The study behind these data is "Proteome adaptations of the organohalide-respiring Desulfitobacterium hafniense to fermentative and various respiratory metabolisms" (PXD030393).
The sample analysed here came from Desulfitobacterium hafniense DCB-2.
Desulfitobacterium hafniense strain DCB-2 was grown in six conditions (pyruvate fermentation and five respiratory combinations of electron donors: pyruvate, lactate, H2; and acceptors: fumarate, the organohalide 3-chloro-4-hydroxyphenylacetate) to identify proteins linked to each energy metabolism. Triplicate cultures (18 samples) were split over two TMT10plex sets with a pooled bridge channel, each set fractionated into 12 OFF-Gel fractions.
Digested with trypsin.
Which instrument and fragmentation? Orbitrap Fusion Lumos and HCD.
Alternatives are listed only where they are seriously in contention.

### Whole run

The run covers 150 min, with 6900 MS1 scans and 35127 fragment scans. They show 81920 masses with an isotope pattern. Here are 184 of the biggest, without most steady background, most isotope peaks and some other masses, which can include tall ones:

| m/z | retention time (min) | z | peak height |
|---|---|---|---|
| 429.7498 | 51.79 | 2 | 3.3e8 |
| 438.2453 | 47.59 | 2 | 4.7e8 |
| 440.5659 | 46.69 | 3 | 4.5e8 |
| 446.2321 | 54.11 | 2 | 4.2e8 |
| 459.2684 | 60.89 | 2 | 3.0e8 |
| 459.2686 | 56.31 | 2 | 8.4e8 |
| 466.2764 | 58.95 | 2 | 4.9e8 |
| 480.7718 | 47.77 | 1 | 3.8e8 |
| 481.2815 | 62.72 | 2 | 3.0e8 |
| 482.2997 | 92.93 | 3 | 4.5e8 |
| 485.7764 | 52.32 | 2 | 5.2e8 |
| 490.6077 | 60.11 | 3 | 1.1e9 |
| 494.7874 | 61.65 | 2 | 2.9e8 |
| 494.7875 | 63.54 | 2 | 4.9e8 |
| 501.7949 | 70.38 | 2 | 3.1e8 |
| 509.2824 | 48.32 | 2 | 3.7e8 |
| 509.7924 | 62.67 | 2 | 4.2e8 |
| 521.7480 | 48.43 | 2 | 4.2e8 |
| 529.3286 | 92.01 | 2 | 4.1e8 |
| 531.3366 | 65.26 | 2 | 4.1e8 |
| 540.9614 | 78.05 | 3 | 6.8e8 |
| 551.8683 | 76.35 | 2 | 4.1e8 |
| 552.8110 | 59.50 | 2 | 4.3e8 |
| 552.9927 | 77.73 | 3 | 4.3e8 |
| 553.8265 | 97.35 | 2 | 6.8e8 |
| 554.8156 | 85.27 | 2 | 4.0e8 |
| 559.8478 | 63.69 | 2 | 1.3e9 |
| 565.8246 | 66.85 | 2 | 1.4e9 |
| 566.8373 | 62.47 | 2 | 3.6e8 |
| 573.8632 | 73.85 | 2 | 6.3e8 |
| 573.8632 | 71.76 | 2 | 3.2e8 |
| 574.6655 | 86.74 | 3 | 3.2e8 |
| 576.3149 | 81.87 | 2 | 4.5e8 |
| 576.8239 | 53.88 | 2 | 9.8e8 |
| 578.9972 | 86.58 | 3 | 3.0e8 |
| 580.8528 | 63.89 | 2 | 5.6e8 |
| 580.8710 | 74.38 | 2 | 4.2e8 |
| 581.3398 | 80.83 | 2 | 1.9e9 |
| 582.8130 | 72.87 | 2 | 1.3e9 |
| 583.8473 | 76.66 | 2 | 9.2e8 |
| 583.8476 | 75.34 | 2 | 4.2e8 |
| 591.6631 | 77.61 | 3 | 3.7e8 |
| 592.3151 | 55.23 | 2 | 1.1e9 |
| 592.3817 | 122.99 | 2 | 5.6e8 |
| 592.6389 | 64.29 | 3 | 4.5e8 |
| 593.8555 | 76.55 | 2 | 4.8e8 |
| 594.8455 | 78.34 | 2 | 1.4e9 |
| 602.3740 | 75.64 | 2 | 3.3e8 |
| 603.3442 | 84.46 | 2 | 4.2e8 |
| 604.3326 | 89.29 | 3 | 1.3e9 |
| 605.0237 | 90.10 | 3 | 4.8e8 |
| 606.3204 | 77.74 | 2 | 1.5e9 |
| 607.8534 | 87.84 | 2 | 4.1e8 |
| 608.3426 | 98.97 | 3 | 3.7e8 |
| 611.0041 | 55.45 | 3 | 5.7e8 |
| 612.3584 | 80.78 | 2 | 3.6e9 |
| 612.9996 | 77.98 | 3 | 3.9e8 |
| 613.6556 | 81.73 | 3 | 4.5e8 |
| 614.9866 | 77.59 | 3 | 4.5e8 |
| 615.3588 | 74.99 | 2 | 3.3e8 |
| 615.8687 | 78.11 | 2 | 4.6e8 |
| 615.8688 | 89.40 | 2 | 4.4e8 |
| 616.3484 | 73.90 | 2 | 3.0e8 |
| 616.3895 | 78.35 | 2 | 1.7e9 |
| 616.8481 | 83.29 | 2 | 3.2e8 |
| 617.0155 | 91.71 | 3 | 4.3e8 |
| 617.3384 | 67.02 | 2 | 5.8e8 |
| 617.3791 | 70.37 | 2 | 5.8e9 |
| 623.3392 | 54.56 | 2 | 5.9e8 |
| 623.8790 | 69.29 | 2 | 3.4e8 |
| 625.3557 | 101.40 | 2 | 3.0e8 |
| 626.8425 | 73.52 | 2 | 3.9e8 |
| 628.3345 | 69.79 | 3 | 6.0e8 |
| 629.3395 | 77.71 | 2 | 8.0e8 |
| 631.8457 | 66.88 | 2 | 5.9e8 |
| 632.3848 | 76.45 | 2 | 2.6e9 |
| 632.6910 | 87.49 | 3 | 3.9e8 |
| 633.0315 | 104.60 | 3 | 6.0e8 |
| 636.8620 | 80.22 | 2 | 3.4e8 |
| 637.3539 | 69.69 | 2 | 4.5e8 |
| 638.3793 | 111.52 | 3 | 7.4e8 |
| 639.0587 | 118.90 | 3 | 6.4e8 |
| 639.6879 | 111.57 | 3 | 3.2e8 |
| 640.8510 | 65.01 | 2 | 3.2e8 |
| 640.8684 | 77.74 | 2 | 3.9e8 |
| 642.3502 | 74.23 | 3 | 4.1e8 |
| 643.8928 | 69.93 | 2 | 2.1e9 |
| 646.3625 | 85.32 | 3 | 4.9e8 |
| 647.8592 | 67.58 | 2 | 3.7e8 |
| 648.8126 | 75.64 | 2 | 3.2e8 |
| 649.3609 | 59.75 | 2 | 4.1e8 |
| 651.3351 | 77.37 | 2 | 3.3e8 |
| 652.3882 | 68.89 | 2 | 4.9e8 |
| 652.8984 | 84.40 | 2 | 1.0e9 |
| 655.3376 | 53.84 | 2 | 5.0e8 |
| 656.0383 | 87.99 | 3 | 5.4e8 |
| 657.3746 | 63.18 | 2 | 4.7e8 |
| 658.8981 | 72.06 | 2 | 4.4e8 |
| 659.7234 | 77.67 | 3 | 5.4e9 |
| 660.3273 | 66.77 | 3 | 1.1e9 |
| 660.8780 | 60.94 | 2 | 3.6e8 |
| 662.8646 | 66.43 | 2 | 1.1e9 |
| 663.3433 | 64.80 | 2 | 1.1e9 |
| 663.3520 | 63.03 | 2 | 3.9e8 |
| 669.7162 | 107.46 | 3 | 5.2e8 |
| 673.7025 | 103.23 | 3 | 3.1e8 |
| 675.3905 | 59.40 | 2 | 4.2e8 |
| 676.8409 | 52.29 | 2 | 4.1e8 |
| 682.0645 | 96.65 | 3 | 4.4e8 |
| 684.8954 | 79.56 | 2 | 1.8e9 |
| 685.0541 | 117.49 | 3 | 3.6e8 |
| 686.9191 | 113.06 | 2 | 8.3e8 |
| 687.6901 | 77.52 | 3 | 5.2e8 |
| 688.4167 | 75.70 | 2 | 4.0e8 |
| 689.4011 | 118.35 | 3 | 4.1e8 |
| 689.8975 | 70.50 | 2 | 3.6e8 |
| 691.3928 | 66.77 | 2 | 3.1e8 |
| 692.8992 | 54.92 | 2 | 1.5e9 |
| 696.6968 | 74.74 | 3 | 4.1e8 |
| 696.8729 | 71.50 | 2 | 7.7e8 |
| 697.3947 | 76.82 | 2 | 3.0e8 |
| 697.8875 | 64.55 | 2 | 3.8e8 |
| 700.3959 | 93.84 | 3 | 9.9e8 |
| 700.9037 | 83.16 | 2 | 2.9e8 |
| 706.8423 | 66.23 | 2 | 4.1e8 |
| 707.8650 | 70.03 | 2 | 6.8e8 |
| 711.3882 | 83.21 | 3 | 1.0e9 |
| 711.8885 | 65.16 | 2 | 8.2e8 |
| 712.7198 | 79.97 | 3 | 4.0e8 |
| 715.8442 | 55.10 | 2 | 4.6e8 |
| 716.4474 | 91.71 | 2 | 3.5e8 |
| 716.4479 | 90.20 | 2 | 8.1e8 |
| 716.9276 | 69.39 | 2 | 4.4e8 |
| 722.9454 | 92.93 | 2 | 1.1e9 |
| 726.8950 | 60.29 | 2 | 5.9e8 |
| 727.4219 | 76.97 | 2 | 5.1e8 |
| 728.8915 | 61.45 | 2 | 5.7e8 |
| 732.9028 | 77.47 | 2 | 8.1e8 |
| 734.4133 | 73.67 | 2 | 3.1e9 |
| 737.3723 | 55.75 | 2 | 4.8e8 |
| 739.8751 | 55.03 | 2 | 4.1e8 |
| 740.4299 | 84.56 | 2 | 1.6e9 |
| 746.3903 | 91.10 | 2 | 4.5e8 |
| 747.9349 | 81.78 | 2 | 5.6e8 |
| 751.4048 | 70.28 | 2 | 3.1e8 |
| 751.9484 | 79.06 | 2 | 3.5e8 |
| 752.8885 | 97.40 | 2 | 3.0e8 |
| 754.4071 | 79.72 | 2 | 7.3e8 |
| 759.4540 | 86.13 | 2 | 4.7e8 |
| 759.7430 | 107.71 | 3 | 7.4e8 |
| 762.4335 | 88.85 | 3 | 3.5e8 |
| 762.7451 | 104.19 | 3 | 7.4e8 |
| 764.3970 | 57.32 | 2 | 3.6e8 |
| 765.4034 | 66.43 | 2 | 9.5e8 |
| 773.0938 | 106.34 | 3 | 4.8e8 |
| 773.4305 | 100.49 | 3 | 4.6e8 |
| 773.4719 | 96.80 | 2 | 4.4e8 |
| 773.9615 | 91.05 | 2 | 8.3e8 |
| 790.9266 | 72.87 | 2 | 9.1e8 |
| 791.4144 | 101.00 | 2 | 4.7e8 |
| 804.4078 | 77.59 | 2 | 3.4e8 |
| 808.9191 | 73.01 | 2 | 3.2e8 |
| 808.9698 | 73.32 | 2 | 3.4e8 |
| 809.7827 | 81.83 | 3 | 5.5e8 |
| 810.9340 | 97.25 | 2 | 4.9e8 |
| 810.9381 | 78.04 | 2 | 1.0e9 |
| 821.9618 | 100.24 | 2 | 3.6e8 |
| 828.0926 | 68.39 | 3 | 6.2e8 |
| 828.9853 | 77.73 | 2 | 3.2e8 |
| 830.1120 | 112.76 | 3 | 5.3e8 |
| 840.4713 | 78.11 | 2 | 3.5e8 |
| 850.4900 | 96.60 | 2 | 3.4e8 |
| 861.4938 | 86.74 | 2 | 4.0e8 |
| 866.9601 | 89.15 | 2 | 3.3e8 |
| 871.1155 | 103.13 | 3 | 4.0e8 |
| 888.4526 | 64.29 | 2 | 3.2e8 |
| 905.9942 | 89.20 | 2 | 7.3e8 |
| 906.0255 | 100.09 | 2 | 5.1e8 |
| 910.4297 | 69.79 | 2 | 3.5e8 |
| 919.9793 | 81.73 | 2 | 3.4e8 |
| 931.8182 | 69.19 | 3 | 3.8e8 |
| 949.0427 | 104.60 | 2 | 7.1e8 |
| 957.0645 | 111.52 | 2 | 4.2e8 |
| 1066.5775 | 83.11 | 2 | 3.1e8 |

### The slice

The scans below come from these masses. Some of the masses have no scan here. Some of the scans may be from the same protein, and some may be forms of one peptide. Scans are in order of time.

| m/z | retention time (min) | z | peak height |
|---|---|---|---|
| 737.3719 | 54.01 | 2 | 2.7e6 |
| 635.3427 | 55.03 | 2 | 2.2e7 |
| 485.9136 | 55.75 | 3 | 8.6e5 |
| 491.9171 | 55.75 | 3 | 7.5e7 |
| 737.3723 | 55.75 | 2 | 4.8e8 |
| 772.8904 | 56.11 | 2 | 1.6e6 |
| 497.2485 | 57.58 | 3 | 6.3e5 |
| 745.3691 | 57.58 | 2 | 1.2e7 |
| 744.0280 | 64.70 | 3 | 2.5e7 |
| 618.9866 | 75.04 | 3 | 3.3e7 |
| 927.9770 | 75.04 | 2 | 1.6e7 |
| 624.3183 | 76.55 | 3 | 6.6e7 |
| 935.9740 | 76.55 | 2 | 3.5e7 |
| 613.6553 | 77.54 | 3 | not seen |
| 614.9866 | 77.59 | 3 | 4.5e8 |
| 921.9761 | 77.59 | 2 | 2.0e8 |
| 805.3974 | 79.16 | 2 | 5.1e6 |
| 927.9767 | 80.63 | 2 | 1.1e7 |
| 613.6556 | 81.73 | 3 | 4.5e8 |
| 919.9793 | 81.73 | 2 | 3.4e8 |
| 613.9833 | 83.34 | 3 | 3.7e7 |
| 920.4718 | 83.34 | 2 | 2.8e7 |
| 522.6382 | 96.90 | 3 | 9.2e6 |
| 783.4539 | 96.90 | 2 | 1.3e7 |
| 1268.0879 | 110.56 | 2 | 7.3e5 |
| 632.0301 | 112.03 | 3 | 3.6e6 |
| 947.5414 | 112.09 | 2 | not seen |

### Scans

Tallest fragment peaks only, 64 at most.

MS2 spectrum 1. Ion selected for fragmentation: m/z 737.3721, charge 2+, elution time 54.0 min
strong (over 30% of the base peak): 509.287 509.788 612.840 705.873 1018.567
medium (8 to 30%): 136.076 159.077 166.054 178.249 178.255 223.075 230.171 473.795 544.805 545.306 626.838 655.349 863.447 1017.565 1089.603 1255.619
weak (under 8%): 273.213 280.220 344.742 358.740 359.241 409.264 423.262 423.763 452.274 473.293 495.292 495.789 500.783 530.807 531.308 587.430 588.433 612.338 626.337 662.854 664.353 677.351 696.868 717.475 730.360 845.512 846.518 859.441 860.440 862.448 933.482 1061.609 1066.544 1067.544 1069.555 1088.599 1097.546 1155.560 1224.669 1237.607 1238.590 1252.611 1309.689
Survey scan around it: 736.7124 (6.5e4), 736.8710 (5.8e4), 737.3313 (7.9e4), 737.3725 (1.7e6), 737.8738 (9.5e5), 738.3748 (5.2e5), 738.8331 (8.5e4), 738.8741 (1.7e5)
Explained peaks: 136.08 (immonium Y); 159.08 (y2-64); 166.05 (y1); 223.08 (y2); 230.17 (tag ion); 509.29 (b5(2+)); 544.81 (b6(2+)); 587.43 (b1); 626.34 (b7(2+)); 845.51 (b3); 846.52 (b3 13C); 1017.57 (b5); 1088.60 (b6)
Candidate peptides: {"[+229.1629]-K[+229.1629]EEGDAYGM[+15.9949]": "very high, 99%"}

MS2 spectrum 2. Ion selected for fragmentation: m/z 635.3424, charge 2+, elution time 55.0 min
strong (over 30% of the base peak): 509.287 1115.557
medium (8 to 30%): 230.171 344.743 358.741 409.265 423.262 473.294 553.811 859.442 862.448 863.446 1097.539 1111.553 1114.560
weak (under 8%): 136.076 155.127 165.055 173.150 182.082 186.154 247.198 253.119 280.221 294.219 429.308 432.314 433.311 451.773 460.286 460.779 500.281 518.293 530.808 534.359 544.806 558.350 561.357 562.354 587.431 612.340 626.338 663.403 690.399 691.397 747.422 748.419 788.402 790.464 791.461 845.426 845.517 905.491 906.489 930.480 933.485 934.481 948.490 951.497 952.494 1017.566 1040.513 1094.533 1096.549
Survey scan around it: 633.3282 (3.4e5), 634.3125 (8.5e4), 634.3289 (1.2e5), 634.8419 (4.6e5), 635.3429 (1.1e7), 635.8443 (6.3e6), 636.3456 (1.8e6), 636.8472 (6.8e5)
Against scan 1, this peptide measures about 204.06 Da lighter. The peaks in common include that scan's b1, b3, b5, b5(2+) and b6(2+).
Explained peaks: 136.08 (immonium Y); 182.08 (y1); 230.17 (tag ion); 253.12 (y2); 451.77 (b4(2+)); 500.28 (b5-18(2+)); 509.29 (b5(2+)); 544.81 (b6(2+)); 587.43 (b1); 626.34 (p-18(2+)); 845.52 (b3); 1017.57 (b5)
Candidate peptides: {"[+229.1629]-K[+229.1629]EEGDAY": "high, 95%"}

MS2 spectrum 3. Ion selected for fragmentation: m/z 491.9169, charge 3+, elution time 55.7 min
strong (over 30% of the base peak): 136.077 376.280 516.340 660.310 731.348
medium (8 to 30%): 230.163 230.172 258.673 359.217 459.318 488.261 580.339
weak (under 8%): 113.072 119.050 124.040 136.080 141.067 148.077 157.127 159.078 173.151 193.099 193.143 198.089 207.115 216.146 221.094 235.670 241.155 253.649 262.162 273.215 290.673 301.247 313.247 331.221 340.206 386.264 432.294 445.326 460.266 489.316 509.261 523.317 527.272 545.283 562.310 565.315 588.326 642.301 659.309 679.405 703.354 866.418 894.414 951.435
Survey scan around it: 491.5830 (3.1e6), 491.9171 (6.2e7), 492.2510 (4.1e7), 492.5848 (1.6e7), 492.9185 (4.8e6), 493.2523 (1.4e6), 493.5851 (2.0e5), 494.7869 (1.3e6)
Explained peaks: 136.08 (immonium Y); 193.10 (YG-28 internal); 221.09 (YG internal); 230.16 (y2-64(2+)); 230.17 (tag ion); 253.65 (y2-17(2+)); 258.67 (y3-64(2+)); 262.16 (y2(2+)); 290.67 (y3(2+)); 331.22 (a1); 359.22 (b1); 376.28 (y1); 459.32 (y2-64); 460.27 (a2); 488.26 (b2); 516.34 (y3-64); 523.32 (y2); 527.27 (b3-18); 545.28 (b3); 580.34 (y3); 642.30 (b4-18); 660.31 (b4); 679.41 (y4-64); 703.35 (a5); 731.35 (b5); 866.42 (a6); 894.41 (b6); 951.44 (b7)
Candidate peptides: {"[+229.1629]-EEGDAYGM[+15.9949]K[+229.1629]": "very high, 99%"}

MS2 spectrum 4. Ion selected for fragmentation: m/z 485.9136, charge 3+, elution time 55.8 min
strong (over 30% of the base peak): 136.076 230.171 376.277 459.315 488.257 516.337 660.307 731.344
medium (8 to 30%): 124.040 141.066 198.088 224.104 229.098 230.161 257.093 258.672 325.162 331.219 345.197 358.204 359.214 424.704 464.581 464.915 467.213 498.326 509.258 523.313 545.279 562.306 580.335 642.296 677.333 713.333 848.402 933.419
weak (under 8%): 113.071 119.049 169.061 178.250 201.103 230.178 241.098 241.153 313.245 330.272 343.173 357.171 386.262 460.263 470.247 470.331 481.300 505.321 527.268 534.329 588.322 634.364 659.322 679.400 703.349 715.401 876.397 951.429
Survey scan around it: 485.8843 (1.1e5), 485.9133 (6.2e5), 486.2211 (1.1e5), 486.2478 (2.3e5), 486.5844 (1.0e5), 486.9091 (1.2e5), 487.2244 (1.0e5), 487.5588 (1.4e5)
Explained peaks: no assignments
Candidate peptides: no reliable match

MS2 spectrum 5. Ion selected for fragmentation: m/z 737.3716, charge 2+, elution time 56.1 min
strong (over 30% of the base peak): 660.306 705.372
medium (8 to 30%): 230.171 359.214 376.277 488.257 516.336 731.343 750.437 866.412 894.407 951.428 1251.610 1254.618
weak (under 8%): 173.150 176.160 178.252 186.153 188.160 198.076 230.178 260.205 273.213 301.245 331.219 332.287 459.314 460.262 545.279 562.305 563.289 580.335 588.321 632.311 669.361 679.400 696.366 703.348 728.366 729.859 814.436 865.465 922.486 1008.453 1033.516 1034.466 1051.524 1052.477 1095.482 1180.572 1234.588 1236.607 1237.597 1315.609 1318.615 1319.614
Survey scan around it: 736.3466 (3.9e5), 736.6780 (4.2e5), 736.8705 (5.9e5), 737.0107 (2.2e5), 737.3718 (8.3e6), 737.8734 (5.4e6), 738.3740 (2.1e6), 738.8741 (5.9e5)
Same neutral mass as scan 3, at another charge and at about the same time. The peaks in common include scan 3's b2, b3, b4, b5, b6, b7, y1 and y3.
Explained peaks: 230.17 (tag ion); 331.22 (a1); 359.21 (b1); 376.28 (y1); 459.31 (y2-64); 460.26 (a2); 488.26 (b2); 516.34 (y3-64); 545.28 (b3); 580.34 (y3); 632.31 (a4); 660.31 (b4); 679.40 (y4-64); 703.35 (a5); 705.37 (p-64(2+)); 728.37 (p-18(2+)); 731.34 (b5); 750.44 (y5-64); 814.44 (y5); 865.47 (y6-64); 866.41 (a6); 894.41 (b6); 922.49 (y7-64); 951.43 (b7); 1034.47 (b8-64); 1051.52 (y8-64)
Candidate peptides: {"[+229.1629]-EEGDAYGM[+15.9949]K[+229.1629]": "very high, 99%"}

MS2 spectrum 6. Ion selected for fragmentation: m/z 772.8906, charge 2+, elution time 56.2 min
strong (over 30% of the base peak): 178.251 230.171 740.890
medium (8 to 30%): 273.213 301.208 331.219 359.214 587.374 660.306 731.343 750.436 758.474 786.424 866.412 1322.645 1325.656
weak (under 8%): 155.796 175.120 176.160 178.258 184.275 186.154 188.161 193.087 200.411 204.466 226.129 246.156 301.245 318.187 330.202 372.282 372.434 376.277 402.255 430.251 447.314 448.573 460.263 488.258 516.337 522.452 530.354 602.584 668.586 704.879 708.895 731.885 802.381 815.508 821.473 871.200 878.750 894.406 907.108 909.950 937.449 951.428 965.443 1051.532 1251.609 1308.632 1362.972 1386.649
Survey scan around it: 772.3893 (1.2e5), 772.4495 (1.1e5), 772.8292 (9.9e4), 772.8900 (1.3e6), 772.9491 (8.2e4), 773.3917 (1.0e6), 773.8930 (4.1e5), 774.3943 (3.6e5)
Relative to scan 3, this peptide measures about 71.04 Da heavier. Recurring here: that scan's b1, b2, b4, b5, b6 and b7. Shifted by that mass: that scan's y1 to 447.31 (y2 here).
Explained peaks: 230.17 (tag ion); 331.22 (a1); 359.21 (b1); 447.31 (y2); 460.26 (a2); 488.26 (b2); 530.35 (y3-64); 587.37 (y4-64); 660.31 (b4); 731.34 (b5); 740.89 (p-64(2+)); 750.44 (y5-64); 821.47 (y6-64); 866.41 (a6); 894.41 (b6); 951.43 (b7)
Candidate peptides: {"[+229.1629]-EEGDAYGM[+15.9949]K[+229.1629]A": "very high, 99%"}

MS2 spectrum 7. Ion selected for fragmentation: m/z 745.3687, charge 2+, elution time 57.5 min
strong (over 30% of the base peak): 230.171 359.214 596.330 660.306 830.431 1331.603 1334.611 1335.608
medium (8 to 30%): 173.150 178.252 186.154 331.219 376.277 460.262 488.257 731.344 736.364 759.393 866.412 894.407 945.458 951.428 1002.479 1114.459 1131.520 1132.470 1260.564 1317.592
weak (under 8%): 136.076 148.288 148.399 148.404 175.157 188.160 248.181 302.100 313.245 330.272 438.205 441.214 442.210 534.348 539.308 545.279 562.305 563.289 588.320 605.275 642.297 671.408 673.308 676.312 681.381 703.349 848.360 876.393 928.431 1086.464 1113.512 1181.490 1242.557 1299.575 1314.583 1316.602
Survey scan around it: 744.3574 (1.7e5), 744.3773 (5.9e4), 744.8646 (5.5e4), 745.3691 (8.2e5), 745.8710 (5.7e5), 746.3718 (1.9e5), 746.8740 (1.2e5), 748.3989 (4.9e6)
Compared with scan 3, the neutral mass is about 15.99 Da heavier. Recurring here: scan 3's b1, b2, b3, b4, b5, b6, b7 and y1. Shifted by that mass: scan 3's y2 to 539.31, y3 to 596.33.
Explained peaks: 136.08 (immonium Y); 230.17 (tag ion); 302.10 (EGD internal); 331.22 (a1); 359.21 (b1); 376.28 (y1); 460.26 (a2); 488.26 (b2); 539.31 (y2); 545.28 (b3); 596.33 (y3); 642.30 (b4-18); 660.31 (b4); 703.35 (a5); 731.34 (b5); 736.36 (p-18(2+)); 759.39 (y4); 830.43 (y5); 866.41 (a6); 876.39 (b6-18); 894.41 (b6); 928.43 (y6-17); 945.46 (y6); 951.43 (b7); 1002.48 (y7); 1086.46 (a8); 1113.51 (y8-18); 1114.46 (b8); 1131.52 (y8)
Candidate peptides: {"[+229.1629]-EEGDAYGM[+31.9898]K[+229.1629]": "high, 90%"}

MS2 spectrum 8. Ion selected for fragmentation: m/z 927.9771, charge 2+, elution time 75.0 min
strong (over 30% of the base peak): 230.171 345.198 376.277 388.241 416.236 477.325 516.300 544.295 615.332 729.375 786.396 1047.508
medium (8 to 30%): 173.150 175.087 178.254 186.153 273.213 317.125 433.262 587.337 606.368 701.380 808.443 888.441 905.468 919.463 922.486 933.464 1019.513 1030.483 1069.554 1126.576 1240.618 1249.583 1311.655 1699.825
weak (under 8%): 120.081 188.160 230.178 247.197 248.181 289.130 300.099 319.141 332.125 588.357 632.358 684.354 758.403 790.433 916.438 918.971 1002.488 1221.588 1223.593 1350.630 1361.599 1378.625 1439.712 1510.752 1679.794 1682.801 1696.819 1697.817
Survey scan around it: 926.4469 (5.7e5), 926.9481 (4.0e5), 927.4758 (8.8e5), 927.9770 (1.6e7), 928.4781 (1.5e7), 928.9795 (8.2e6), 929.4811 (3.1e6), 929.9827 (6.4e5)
Explained peaks: 120.08 (immonium F); 230.17 (tag ion); 289.13 (NW[+15.9949]-28 internal); 317.13 (NW[+15.9949] internal); 319.14 (NGF internal); 332.13 (W[+15.9949]E internal); 345.20 (b1); 376.28 (y1); 388.24 (a2); 416.24 (b2); 477.33 (y2); 516.30 (a3); 544.30 (b3); 587.34 (a4); 588.36 (y3-18); 606.37 (y3); 615.33 (b4); 701.38 (a5); 729.38 (b5); 758.40 (a6); 786.40 (b6); 790.43 (y4-18); 808.44 (y4); 905.47 (a7); 916.44 (b7-17); 918.97 (p-18(2+)); 919.46 (p-17(2+)); 922.49 (y5); 933.46 (b7); 1019.51 (a8); 1030.48 (b8-17); 1047.51 (b8); 1069.55 (y6); 1126.58 (y7); 1221.59 (a9); 1223.59 (y8-17); 1240.62 (y8); 1249.58 (b9); 1311.66 (y9); 1350.63 (a10); 1361.60 (b10-17); 1378.63 (b10); 1439.71 (y10); 1510.75 (y11)
Candidate peptides: {"[+229.1629]-DAQANGFNW[+15.9949]ETK[+229.1629]": "high, 90%"}

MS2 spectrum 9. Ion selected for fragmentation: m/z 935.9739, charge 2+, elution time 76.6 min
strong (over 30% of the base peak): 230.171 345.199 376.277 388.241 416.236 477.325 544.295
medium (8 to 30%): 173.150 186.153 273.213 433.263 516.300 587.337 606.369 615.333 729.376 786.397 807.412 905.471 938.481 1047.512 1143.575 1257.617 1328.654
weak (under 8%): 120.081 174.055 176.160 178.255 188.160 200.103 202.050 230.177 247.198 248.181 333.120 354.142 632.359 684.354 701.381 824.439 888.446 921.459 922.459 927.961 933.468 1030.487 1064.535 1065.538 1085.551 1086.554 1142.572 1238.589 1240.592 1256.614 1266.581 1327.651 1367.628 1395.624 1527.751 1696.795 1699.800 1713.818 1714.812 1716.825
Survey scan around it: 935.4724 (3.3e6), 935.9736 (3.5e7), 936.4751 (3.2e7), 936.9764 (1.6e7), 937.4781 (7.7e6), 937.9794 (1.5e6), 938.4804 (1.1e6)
Relative to scan 8, the neutral mass is about 15.99 Da heavier. Shared peaks include scan 8's b4, b5, b6, b7, b8, y1, y2 and y3. Shifted by that mass: scan 8's y4 to 824.44, y5 to 938.48, y6 to 1085.55, y7 to 1142.57, y8 to 1256.61.
Explained peaks: 120.08 (immonium F); 200.10 (AQ internal); 230.17 (tag ion); 333.12 (NW[+31.9898] internal); 345.20 (b1); 376.28 (y1); 388.24 (a2); 416.24 (b2); 477.33 (y2); 516.30 (a3); 544.30 (b3); 587.34 (a4); 606.37 (y3); 615.33 (b4); 701.38 (a5); 729.38 (b5); 786.40 (b6); 807.41 (y4-17); 824.44 (y4); 905.47 (a7); 921.46 (y5-17); 933.47 (b7); 938.48 (y5); 1030.49 (b8-17); 1047.51 (b8); 1085.55 (y6); 1142.57 (y7); 1143.58 (y7 13C); 1256.61 (y8); 1327.65 (y9)
Candidate peptides: {"[+229.1629]-DAQANGFNW[+31.9898]ETK[+229.1629]": "high, 90%"}

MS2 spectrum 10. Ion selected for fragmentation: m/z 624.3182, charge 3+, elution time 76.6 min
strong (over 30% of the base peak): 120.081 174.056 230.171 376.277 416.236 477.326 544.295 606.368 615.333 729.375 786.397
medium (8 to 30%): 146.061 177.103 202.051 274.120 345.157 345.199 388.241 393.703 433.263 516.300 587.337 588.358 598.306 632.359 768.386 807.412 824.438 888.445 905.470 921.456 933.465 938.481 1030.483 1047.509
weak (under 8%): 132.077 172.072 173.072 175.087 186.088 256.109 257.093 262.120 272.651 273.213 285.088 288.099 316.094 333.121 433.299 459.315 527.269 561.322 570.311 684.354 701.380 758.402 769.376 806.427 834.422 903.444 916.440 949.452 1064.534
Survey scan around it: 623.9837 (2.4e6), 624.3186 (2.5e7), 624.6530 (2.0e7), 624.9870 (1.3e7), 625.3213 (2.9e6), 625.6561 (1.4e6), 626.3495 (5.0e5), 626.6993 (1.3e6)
Same neutral mass as scan 9, at another charge and at about the same time. The peaks in common include scan 9's b6, b7, b8, y1, y2, y3, y4 and y5.
Explained peaks: 120.08 (immonium F); 172.07 (NG internal); 186.09 (AN internal); 230.17 (tag ion); 262.12 (FN internal); 333.12 (NW[+31.9898] internal); 345.20 (b1); 376.28 (y1); 388.24 (a2); 416.24 (b2); 459.32 (y2-18); 477.33 (y2); 516.30 (a3); 527.27 (b3-17); 544.30 (b3); 587.34 (a4); 588.36 (y3-18); 598.31 (b4-17); 606.37 (y3); 615.33 (b4); 701.38 (a5); 729.38 (b5); 758.40 (a6); 768.39 (b6-18); 769.38 (b6-17); 786.40 (b6); 806.43 (y4-18); 807.41 (y4-17); 824.44 (y4); 905.47 (a7); 916.44 (b7-17); 921.46 (y5-17); 933.47 (b7); 938.48 (y5); 1030.48 (b8-17); 1047.51 (b8)
Candidate peptides: {"[+229.1629]-DAQANGFNW[+31.9898]ETK[+229.1629]": "high, 90%"}

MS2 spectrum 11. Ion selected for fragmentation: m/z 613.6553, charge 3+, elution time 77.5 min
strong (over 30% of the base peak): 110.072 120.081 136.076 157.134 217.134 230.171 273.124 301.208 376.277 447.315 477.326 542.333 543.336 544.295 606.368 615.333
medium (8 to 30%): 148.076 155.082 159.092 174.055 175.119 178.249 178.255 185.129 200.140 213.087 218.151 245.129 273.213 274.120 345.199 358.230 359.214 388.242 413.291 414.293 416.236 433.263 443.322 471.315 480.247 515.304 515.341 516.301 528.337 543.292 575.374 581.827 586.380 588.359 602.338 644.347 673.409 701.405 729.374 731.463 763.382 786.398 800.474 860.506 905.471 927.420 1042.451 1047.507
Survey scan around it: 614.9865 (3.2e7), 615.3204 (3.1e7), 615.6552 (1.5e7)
Against scan 8, the neutral mass is about 16.00 Da lighter. Recurring here: that scan's b3, b4, b5, b6, b8, y1, y2 and y3.
Explained peaks: 120.08 (immonium F); 159.09 (immonium W); 230.17 (tag ion); 345.20 (b1); 376.28 (y1); 388.24 (a2); 416.24 (b2); 477.33 (y2); 516.30 (a3); 544.30 (b3); 588.36 (y3-18); 606.37 (y3); 615.33 (b4); 729.37 (b5); 786.40 (b6); 1047.51 (b8)
Candidate peptides: {"[+229.1629]-DAQANGFNWETK[+229.1629]": "very high, 99%"}

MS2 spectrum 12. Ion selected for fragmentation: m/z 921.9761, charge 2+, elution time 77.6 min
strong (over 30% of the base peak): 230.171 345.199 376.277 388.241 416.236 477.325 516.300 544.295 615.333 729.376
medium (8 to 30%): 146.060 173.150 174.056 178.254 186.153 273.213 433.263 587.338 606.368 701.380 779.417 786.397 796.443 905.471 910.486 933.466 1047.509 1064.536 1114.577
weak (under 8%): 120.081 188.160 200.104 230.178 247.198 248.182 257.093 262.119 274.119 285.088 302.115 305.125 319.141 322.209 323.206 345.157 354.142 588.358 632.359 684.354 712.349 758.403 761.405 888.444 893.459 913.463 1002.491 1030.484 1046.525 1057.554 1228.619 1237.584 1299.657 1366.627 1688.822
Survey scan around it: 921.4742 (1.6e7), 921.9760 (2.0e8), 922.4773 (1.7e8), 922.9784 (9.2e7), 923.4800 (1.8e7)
Relative to scan 11, the neutral mass is about 3.99 Da heavier. Recurring here: scan 11's b3, b4, b5, b6, b8, y1, y2 and y3.
Explained peaks: 120.08 (immonium F); 200.10 (AQ internal); 230.17 (tag ion); 262.12 (FN internal); 305.13 (NW[+3.9949] internal); 319.14 (NGF internal); 345.20 (b1); 376.28 (y1); 388.24 (a2); 416.24 (b2); 477.33 (y2); 516.30 (a3); 544.30 (b3); 587.34 (a4); 588.36 (y3-18); 606.37 (y3); 615.33 (b4); 701.38 (a5); 712.35 (b5-17); 729.38 (b5); 758.40 (a6); 779.42 (y4-17); 786.40 (b6); 796.44 (y4); 893.46 (y5-17); 905.47 (a7); 910.49 (y5); 913.46 (p-17(2+)); 933.47 (b7); 1030.48 (b8-17); 1047.51 (b8); 1057.55 (y6); 1114.58 (y7); 1228.62 (y8); 1237.58 (b9); 1299.66 (y9); 1366.63 (b10)
Candidate peptides: {"[+229.1629]-DAQANGFNW[+3.9949]ETK[+229.1629]": "high, 90%"}

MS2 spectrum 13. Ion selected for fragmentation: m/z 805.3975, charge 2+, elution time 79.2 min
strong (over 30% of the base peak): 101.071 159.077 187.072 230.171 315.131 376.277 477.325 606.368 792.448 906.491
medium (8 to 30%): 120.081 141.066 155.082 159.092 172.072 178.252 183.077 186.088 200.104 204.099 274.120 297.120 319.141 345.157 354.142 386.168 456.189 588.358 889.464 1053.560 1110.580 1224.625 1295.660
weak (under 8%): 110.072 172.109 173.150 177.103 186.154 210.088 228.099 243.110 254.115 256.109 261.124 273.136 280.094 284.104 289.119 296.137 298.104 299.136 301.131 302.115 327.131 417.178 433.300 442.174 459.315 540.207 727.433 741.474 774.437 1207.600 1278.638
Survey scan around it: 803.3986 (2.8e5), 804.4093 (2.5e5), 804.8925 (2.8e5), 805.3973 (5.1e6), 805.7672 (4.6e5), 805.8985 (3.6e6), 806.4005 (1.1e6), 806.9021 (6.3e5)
Compared with scan 11, this peptide measures about 229.16 Da lighter. Shared peaks include scan 11's y1, y2 and y3. Shifted by that mass: scan 11's b2 to 187.07, b3 to 315.13, b4 to 386.17.
Explained peaks: 101.07 (immonium Q); 120.08 (immonium F); 159.08 (a2); 159.09 (immonium W); 172.07 (NG internal); 172.11 (AQ-28 internal); 186.09 (AN internal); 187.07 (b2); 200.10 (AQ internal); 230.17 (tag ion); 243.11 (ANG internal); 273.14 (NW-28 internal); 297.12 (b3-18); 298.10 (b3-17); 301.13 (NW internal); 315.13 (b3); 319.14 (NGF internal); 376.28 (y1); 386.17 (b4); 417.18 (WET internal); 459.32 (y2-18); 477.33 (y2); 540.21 (b6-17); 588.36 (y3-18); 606.37 (y3); 774.44 (y4-18); 792.45 (y4); 889.46 (y5-17); 906.49 (y5); 1053.56 (y6); 1110.58 (y7); 1207.60 (y8-17); 1224.63 (y8); 1278.64 (y9-17); 1295.66 (y9)
Candidate peptides: {"DAQANGFNWETK[+229.1629]": "very high, 99%"}

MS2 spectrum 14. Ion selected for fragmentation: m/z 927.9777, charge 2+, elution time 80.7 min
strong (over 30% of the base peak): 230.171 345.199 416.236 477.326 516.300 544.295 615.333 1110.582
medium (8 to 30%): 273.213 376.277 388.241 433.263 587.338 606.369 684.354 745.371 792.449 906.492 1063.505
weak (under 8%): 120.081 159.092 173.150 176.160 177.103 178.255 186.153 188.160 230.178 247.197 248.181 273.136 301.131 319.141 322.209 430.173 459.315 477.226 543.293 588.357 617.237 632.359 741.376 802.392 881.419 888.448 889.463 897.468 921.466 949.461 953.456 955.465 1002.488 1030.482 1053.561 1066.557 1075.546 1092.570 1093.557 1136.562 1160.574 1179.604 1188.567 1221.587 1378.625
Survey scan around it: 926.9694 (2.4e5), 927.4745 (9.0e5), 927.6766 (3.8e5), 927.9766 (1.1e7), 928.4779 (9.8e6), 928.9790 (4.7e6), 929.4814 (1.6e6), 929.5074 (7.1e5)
Explained peaks: no assignments
Candidate peptides: none found

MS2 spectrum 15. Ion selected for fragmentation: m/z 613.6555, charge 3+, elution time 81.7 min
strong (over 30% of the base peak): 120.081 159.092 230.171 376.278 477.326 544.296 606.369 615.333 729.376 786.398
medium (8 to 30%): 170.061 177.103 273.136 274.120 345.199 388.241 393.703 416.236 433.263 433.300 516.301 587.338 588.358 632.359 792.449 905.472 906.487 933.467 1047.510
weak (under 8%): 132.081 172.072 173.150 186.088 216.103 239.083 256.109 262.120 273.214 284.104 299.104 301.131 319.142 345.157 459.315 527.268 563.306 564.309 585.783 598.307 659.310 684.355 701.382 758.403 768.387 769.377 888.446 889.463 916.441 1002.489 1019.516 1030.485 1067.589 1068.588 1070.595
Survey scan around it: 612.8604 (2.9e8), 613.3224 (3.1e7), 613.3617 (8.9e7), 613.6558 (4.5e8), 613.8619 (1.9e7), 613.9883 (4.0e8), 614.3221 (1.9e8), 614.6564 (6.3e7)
Same precursor as scan 11, but 4 min later. Recurring here: that scan's b3, b4, b5, b6, b8, y1, y2 and y3.
Explained peaks: 120.08 (immonium F); 159.09 (immonium W); 172.07 (NG internal); 186.09 (AN internal); 230.17 (tag ion); 262.12 (FN internal); 273.14 (NW-28 internal); 301.13 (NW internal); 319.14 (NGF internal); 345.20 (b1); 376.28 (y1); 388.24 (a2); 416.24 (b2); 459.32 (y2-18); 477.33 (y2); 516.30 (a3); 527.27 (b3-17); 544.30 (b3); 587.34 (a4); 588.36 (y3-18); 598.31 (b4-17); 606.37 (y3); 615.33 (b4); 701.38 (a5); 729.38 (b5); 758.40 (a6); 768.39 (b6-18); 769.38 (b6-17); 786.40 (b6); 792.45 (y4); 889.46 (y5-17); 905.47 (a7); 906.49 (y5); 916.44 (b7-17); 933.47 (b7); 1019.52 (a8); 1030.49 (b8-17); 1047.51 (b8)
Candidate peptides: {"[+229.1629]-DAQANGFNWETK[+229.1629]": "very high, 99%"}

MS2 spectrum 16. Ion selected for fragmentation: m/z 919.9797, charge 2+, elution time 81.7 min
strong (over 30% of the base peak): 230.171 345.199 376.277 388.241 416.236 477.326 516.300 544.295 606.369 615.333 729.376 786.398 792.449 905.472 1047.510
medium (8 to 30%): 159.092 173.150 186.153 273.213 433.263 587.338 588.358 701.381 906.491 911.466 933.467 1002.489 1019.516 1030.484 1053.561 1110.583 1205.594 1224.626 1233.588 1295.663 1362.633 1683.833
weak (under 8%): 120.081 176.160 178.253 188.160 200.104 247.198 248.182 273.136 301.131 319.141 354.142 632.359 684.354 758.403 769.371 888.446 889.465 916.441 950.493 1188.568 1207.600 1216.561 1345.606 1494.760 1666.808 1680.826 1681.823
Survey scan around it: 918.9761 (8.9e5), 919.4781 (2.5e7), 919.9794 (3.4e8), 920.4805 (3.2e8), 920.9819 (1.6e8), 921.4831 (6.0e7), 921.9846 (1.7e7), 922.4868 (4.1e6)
The same neutral mass as scan 15, at another charge and at about the same time. Recurring here: that scan's b6, b7, b8, y1, y2, y3, y4 and y5.
Explained peaks: 120.08 (immonium F); 159.09 (immonium W); 200.10 (AQ internal); 230.17 (tag ion); 273.14 (NW-28 internal); 301.13 (NW internal); 319.14 (NGF internal); 345.20 (b1); 376.28 (y1); 388.24 (a2); 416.24 (b2); 477.33 (y2); 516.30 (a3); 544.30 (b3); 587.34 (a4); 588.36 (y3-18); 606.37 (y3); 615.33 (b4); 701.38 (a5); 729.38 (b5); 758.40 (a6); 769.37 (b6-17); 786.40 (b6); 792.45 (y4); 889.47 (y5-17); 905.47 (a7); 906.49 (y5); 911.47 (p-17(2+)); 916.44 (b7-17); 933.47 (b7); 1019.52 (a8); 1030.48 (b8-17); 1047.51 (b8); 1053.56 (y6); 1110.58 (y7); 1205.59 (a9); 1207.60 (y8-17); 1216.56 (b9-17); 1224.63 (y8); 1233.59 (b9); 1295.66 (y9); 1345.61 (b10-17); 1362.63 (b10); 1494.76 (y11)
Candidate peptides: {"[+229.1629]-DAQANGFNWETK[+229.1629]": "very high, 99%"}

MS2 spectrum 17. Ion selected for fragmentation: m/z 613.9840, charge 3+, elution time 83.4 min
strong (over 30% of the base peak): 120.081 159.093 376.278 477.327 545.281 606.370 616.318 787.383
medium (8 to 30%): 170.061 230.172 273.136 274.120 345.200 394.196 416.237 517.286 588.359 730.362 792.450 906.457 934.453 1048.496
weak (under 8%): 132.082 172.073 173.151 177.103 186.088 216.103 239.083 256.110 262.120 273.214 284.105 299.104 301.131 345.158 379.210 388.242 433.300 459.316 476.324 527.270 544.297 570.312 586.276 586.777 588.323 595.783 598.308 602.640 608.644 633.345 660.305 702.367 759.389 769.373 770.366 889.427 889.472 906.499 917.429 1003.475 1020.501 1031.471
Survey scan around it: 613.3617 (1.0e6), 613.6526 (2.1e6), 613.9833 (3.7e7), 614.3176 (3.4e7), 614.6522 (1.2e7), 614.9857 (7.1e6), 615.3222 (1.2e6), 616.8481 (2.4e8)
Against scan 16, this peptide measures about 0.99 Da heavier. The peaks in common include that scan's b1, b2, y1, y2, y3, y4 and y5. Shifted by that mass: scan 16's b3 to 545.28, b4 to 616.32, b5 to 730.36, b6 to 787.38, b7 to 934.45.
Explained peaks: 120.08 (immonium F); 159.09 (immonium W); 172.07 (NG internal); 186.09 (AN internal); 230.17 (tag ion); 262.12 (FN internal); 273.14 (NW-28 internal); 301.13 (NW internal); 345.20 (b1); 376.28 (y1); 388.24 (a2); 416.24 (b2); 459.32 (y2-18); 477.33 (y2); 517.29 (a3); 527.27 (b3-18); 545.28 (b3); 588.32 (a4); 588.36 (y3-18); 598.31 (b4-18); 606.37 (y3); 616.32 (b4); 702.37 (a5); 730.36 (b5); 759.39 (a6); 769.37 (b6-18); 787.38 (b6); 792.45 (y4); 889.47 (y5-17); 906.46 (a7); 906.50 (y5); 917.43 (b7-17); 934.45 (b7); 1020.50 (a8); 1031.47 (b8-17); 1048.50 (b8)
Candidate peptides: {"[+229.1629]-DAQ[+0.9840]ANGFNWETK[+229.1629]": "very high, 99%"}

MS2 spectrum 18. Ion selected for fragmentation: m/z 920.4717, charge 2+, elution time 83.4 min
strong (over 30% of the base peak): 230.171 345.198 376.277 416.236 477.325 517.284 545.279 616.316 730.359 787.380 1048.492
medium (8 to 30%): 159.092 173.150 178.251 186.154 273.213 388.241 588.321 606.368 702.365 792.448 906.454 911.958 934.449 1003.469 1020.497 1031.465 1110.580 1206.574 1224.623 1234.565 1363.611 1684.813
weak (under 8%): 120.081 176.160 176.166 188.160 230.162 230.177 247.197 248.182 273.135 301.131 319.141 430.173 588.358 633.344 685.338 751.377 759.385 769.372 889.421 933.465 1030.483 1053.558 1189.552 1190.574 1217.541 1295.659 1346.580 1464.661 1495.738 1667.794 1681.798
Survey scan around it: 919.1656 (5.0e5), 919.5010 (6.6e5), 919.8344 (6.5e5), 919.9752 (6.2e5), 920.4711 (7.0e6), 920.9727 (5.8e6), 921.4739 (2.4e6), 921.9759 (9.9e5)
The same neutral mass as scan 17, at another charge and at about the same time. Shared peaks include that scan's b5, b6, b7, b8, y1, y2, y3 and y4.
Explained peaks: 120.08 (immonium F); 159.09 (immonium W); 230.17 (tag ion); 273.14 (NW-28 internal); 301.13 (NW internal); 319.14 (NGF internal); 345.20 (b1); 376.28 (y1); 388.24 (a2); 416.24 (b2); 430.17 (NWE internal); 477.33 (y2); 517.28 (a3); 545.28 (b3); 588.32 (a4); 588.36 (y3-18); 606.37 (y3); 616.32 (b4); 702.37 (a5); 730.36 (b5); 759.39 (a6); 769.37 (b6-18); 787.38 (b6); 792.45 (y4); 906.45 (a7); 911.96 (p-17(2+)); 934.45 (b7); 1020.50 (a8); 1030.48 (b8-18); 1031.47 (b8-17); 1048.49 (b8); 1053.56 (y6); 1110.58 (y7); 1206.57 (a9); 1217.54 (b9-17); 1224.62 (y8); 1234.57 (b9); 1295.66 (y9); 1346.58 (b10-17); 1363.61 (b10); 1464.66 (b11); 1495.74 (y11)
Candidate peptides: {"[+229.1629]-DAQ[+0.9840]ANGFNWETK[+229.1629]": "very high, 99%"}

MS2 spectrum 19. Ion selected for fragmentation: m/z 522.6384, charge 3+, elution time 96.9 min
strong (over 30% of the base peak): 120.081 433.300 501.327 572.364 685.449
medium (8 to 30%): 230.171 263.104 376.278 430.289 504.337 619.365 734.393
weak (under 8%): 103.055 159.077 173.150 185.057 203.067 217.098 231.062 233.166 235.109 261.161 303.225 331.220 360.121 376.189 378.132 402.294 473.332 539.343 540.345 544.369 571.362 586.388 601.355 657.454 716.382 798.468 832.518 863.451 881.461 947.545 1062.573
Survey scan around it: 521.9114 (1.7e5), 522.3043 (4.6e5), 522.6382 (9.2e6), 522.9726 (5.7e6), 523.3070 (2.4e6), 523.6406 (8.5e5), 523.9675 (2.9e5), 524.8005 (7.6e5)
Explained peaks: 120.08 (immonium F); 203.07 (DD-28 internal); 230.17 (tag ion); 231.06 (DD internal); 233.17 (LF-28 internal); 235.11 (FD-28 internal); 261.16 (LF internal); 263.10 (FD internal); 303.23 (a1); 331.22 (b1); 376.19 (LFD internal); 376.28 (y1); 378.13 (FDD internal); 402.29 (a2); 430.29 (b2); 433.30 (y2); 473.33 (a3); 501.33 (b3); 504.34 (y3); 544.37 (a4); 572.36 (b4); 601.36 (y4-18); 619.37 (y4); 657.45 (a5); 685.45 (b5); 716.38 (y5-18); 734.39 (y5); 832.52 (b6); 863.45 (y6-18); 881.46 (y6); 947.55 (b7); 1062.57 (b8)
Candidate peptides: {"[+229.1629]-TVAALFDDAGK[+229.1629]": "very high, 99%"}

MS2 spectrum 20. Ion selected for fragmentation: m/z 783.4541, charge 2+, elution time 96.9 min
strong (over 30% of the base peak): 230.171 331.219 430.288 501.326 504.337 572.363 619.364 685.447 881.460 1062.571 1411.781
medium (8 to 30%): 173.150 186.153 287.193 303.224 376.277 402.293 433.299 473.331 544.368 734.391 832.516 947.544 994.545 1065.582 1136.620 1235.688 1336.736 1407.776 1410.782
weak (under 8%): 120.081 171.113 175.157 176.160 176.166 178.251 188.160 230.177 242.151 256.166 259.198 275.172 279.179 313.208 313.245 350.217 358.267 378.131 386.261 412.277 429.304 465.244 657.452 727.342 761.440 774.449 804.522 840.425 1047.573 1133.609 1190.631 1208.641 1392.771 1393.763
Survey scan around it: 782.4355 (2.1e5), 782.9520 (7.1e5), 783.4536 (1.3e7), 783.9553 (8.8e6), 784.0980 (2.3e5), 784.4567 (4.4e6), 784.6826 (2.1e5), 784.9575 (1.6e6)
The same neutral mass as scan 19, in a different charge state and at about the same time. Recurring here: scan 19's b7, b8, y1, y2, y3, y4, y5 and y6.
Explained peaks: 120.08 (immonium F); 171.11 (VA internal); 230.17 (tag ion); 242.15 (VAA internal); 256.17 (AAL internal); 303.22 (a1); 331.22 (b1); 358.27 (y1-18); 376.28 (y1); 378.13 (FDD internal); 402.29 (a2); 412.28 (b2-18); 430.29 (b2); 433.30 (y2); 473.33 (a3); 501.33 (b3); 504.34 (y3); 544.37 (a4); 572.36 (b4); 619.36 (y4); 657.45 (a5); 685.45 (b5); 734.39 (y5); 774.45 (p-18(2+)); 804.52 (a6); 832.52 (b6); 881.46 (y6); 947.54 (b7); 994.55 (y7); 1047.57 (y8-18); 1062.57 (b8); 1065.58 (y8); 1133.61 (b9); 1136.62 (y9); 1190.63 (b10); 1235.69 (y10)
Candidate peptides: {"[+229.1629]-TVAALFDDAGK[+229.1629]": "very high, 99%"}

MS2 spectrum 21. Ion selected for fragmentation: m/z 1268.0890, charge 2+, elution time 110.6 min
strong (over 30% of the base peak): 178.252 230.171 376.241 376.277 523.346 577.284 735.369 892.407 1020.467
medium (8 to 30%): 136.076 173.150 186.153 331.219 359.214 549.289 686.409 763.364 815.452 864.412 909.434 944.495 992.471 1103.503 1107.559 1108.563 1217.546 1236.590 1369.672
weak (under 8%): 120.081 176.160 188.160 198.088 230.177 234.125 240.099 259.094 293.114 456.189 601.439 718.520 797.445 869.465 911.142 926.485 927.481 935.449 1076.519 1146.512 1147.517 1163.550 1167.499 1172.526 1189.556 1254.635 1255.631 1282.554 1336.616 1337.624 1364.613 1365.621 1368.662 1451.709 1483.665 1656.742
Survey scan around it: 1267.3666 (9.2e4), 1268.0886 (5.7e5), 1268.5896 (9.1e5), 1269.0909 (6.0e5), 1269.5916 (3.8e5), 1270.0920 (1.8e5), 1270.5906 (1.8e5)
Explained peaks: 120.08 (immonium F); 136.08 (immonium Y); 230.17 (tag ion); 259.09 (EE internal); 293.11 (YE internal); 331.22 (a1); 359.21 (b1); 376.28 (y1); 523.35 (y2); 549.29 (a2); 577.28 (b2); 686.41 (y3); 735.37 (a3); 763.36 (b3); 797.45 (y4-18); 815.45 (y4); 864.41 (a4); 892.41 (b4); 926.49 (y5-18); 927.48 (y5-18 13C); 944.50 (y5); 992.47 (a5); 1020.47 (b5); 1103.50 (b6-64); 1107.56 (y6); 1108.56 (y6 13C); 1167.50 (b6); 1217.55 (b7-64); 1254.64 (y7); 1255.63 (y7 13C); 1364.61 (b8-64); 1365.62 (b8-64 13C); 1368.66 (y8); 1451.71 (y9-64)
Candidate peptides: {"[+229.1629]-EW[+31.9898]WEQM[+15.9949]NFYEEYFK[+229.1629]": "high, 90%"}

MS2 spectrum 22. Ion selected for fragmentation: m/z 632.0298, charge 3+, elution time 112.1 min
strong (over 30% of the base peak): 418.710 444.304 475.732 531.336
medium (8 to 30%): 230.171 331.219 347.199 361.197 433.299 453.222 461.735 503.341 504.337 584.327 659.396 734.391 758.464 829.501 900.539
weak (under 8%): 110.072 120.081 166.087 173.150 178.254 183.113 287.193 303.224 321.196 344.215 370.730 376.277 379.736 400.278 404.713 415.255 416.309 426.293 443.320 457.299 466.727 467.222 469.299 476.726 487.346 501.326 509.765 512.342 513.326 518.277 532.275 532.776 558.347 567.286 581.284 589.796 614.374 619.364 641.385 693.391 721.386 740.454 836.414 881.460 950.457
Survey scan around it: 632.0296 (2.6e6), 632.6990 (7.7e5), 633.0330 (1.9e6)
Relative to scan 20, the neutral mass is about 328.17 Da heavier. Shared peaks include scan 20's y1, y2, y3, y4, y5 and y6. Shifted by that mass: that scan's b1 to 659.40 (b4 here), b2 to 758.46 (b5 here), b3 to 829.50 (b6 here), b4 to 900.54 (b7 here).
Explained peaks: 120.08 (immonium F); 230.17 (tag ion); 344.22 (b1); 376.28 (y1); 415.26 (ITTV internal); 433.30 (y2); 457.30 (b2); 504.34 (y3); 558.35 (b3); 619.36 (y4); 641.39 (b4-18); 659.40 (b4); 734.39 (y5); 740.45 (b5-18); 758.46 (b5); 829.50 (b6); 881.46 (y6); 900.54 (b7)
Candidate peptides: {"[+229.1629]-NITTVAALFDDAGK[+229.1629]": "very high, 99%"}

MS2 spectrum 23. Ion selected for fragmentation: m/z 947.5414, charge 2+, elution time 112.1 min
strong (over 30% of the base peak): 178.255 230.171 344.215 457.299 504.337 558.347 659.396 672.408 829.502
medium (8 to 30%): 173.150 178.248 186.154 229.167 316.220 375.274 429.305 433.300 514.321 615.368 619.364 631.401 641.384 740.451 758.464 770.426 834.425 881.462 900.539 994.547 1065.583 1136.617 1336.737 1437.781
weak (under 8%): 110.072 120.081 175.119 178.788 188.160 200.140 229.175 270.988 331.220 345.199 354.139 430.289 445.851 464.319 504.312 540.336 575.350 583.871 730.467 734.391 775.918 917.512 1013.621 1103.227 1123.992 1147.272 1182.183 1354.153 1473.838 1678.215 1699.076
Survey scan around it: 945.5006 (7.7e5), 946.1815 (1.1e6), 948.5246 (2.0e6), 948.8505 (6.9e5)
The same neutral mass as scan 22, at another charge and at about the same time. The peaks in common include scan 22's b5, b6, b7, y2, y3, y4, y5 and y6.
Explained peaks: 120.08 (immonium F); 230.17 (tag ion); 316.22 (a1); 344.22 (b1); 429.31 (a2); 433.30 (y2); 457.30 (b2); 504.34 (y3); 540.34 (b3-18); 558.35 (b3); 619.36 (y4); 631.40 (a4); 641.38 (b4-18); 659.40 (b4); 730.47 (a5); 734.39 (y5); 740.45 (b5-18); 758.46 (b5); 829.50 (b6); 881.46 (y6); 900.54 (b7); 994.55 (y7); 1013.62 (b8); 1065.58 (y8); 1136.62 (y9); 1336.74 (y11); 1437.78 (y12)
Candidate peptides: {"[+229.1629]-NITTVAALFDDAGK[+229.1629]": "very high, 99%"}

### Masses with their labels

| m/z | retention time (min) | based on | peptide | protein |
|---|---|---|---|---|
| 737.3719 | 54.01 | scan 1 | [+229.1629]-K[+229.1629]EEGDAYGM[+15.9949] | Peptidoglycan-binding LysM (B8FSR2) |
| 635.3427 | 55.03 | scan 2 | [+229.1629]-K[+229.1629]EEGDAY | Peptidoglycan-binding LysM (B8FSR2) |
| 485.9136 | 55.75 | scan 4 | unknown | - |
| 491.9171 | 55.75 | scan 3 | [+229.1629]-EEGDAYGM[+15.9949]K[+229.1629] | Peptidoglycan-binding LysM (B8FSR2) |
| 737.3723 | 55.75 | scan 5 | [+229.1629]-EEGDAYGM[+15.9949]K[+229.1629] | Peptidoglycan-binding LysM (B8FSR2) |
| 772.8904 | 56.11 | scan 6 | [+229.1629]-EEGDAYGM[+15.9949]K[+229.1629]A | Peptidoglycan-binding LysM (B8FSR2) |
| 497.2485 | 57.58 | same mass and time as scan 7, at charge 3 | [+229.1629]-EEGDAYGM[+31.9898]K[+229.1629] | Peptidoglycan-binding LysM (B8FSR2) |
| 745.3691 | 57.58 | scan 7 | [+229.1629]-EEGDAYGM[+31.9898]K[+229.1629] | Peptidoglycan-binding LysM (B8FSR2) |
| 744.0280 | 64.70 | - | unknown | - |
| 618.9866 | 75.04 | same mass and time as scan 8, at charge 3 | [+229.1629]-DAQANGFNW[+15.9949]ETK[+229.1629] | Peptidoglycan-binding LysM (B8FSR2) |
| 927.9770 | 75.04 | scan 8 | [+229.1629]-DAQANGFNW[+15.9949]ETK[+229.1629] | Peptidoglycan-binding LysM (B8FSR2) |
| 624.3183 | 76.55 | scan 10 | [+229.1629]-DAQANGFNW[+31.9898]ETK[+229.1629] | Peptidoglycan-binding LysM (B8FSR2) |
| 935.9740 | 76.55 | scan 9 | [+229.1629]-DAQANGFNW[+31.9898]ETK[+229.1629] | Peptidoglycan-binding LysM (B8FSR2) |
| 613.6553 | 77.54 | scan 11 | [+229.1629]-DAQANGFNWETK[+229.1629] | Peptidoglycan-binding LysM (B8FSR2) |
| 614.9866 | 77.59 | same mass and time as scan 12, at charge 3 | [+229.1629]-DAQANGFNW[+3.9949]ETK[+229.1629] | Peptidoglycan-binding LysM (B8FSR2) |
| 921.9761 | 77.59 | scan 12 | [+229.1629]-DAQANGFNW[+3.9949]ETK[+229.1629] | Peptidoglycan-binding LysM (B8FSR2) |
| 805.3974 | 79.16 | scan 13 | DAQANGFNWETK[+229.1629] | Peptidoglycan-binding LysM (B8FSR2) |
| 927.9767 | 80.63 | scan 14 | unknown | - |
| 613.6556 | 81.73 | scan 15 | [+229.1629]-DAQANGFNWETK[+229.1629] | Peptidoglycan-binding LysM (B8FSR2) |
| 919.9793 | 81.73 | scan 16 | [+229.1629]-DAQANGFNWETK[+229.1629] | Peptidoglycan-binding LysM (B8FSR2) |
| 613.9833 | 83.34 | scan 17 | [+229.1629]-DAQ[+0.9840]ANGFNWETK[+229.1629] | Peptidoglycan-binding LysM (B8FSR2) |
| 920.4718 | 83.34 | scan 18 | [+229.1629]-DAQ[+0.9840]ANGFNWETK[+229.1629] | Peptidoglycan-binding LysM (B8FSR2) |
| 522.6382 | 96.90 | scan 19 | [+229.1629]-TVAALFDDAGK[+229.1629] | Peptidoglycan-binding LysM (B8FSR2) |
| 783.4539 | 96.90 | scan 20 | [+229.1629]-TVAALFDDAGK[+229.1629] | Peptidoglycan-binding LysM (B8FSR2) |
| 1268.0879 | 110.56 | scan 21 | [+229.1629]-EW[+31.9898]WEQM[+15.9949]NFYEEYFK[+229.1629] | Peptidoglycan-binding LysM (B8FSR2) |
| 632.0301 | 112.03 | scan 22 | [+229.1629]-NITTVAALFDDAGK[+229.1629] | Peptidoglycan-binding LysM (B8FSR2) |
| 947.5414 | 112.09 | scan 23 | [+229.1629]-NITTVAALFDDAGK[+229.1629] | Peptidoglycan-binding LysM (B8FSR2) |

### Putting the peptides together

- Scans 1, 2, 3, 5, 6, 7, 8, 9, 10, 11, 12, 13, 15, 16, 17, 18, 19, 20, 21, 22 and 23: 8 peptides of Peptidoglycan-binding LysM (Dhaf_2242, B8FSR2). These scans cover residues 165-178, 210-232 and 239-252 of its 334 residues.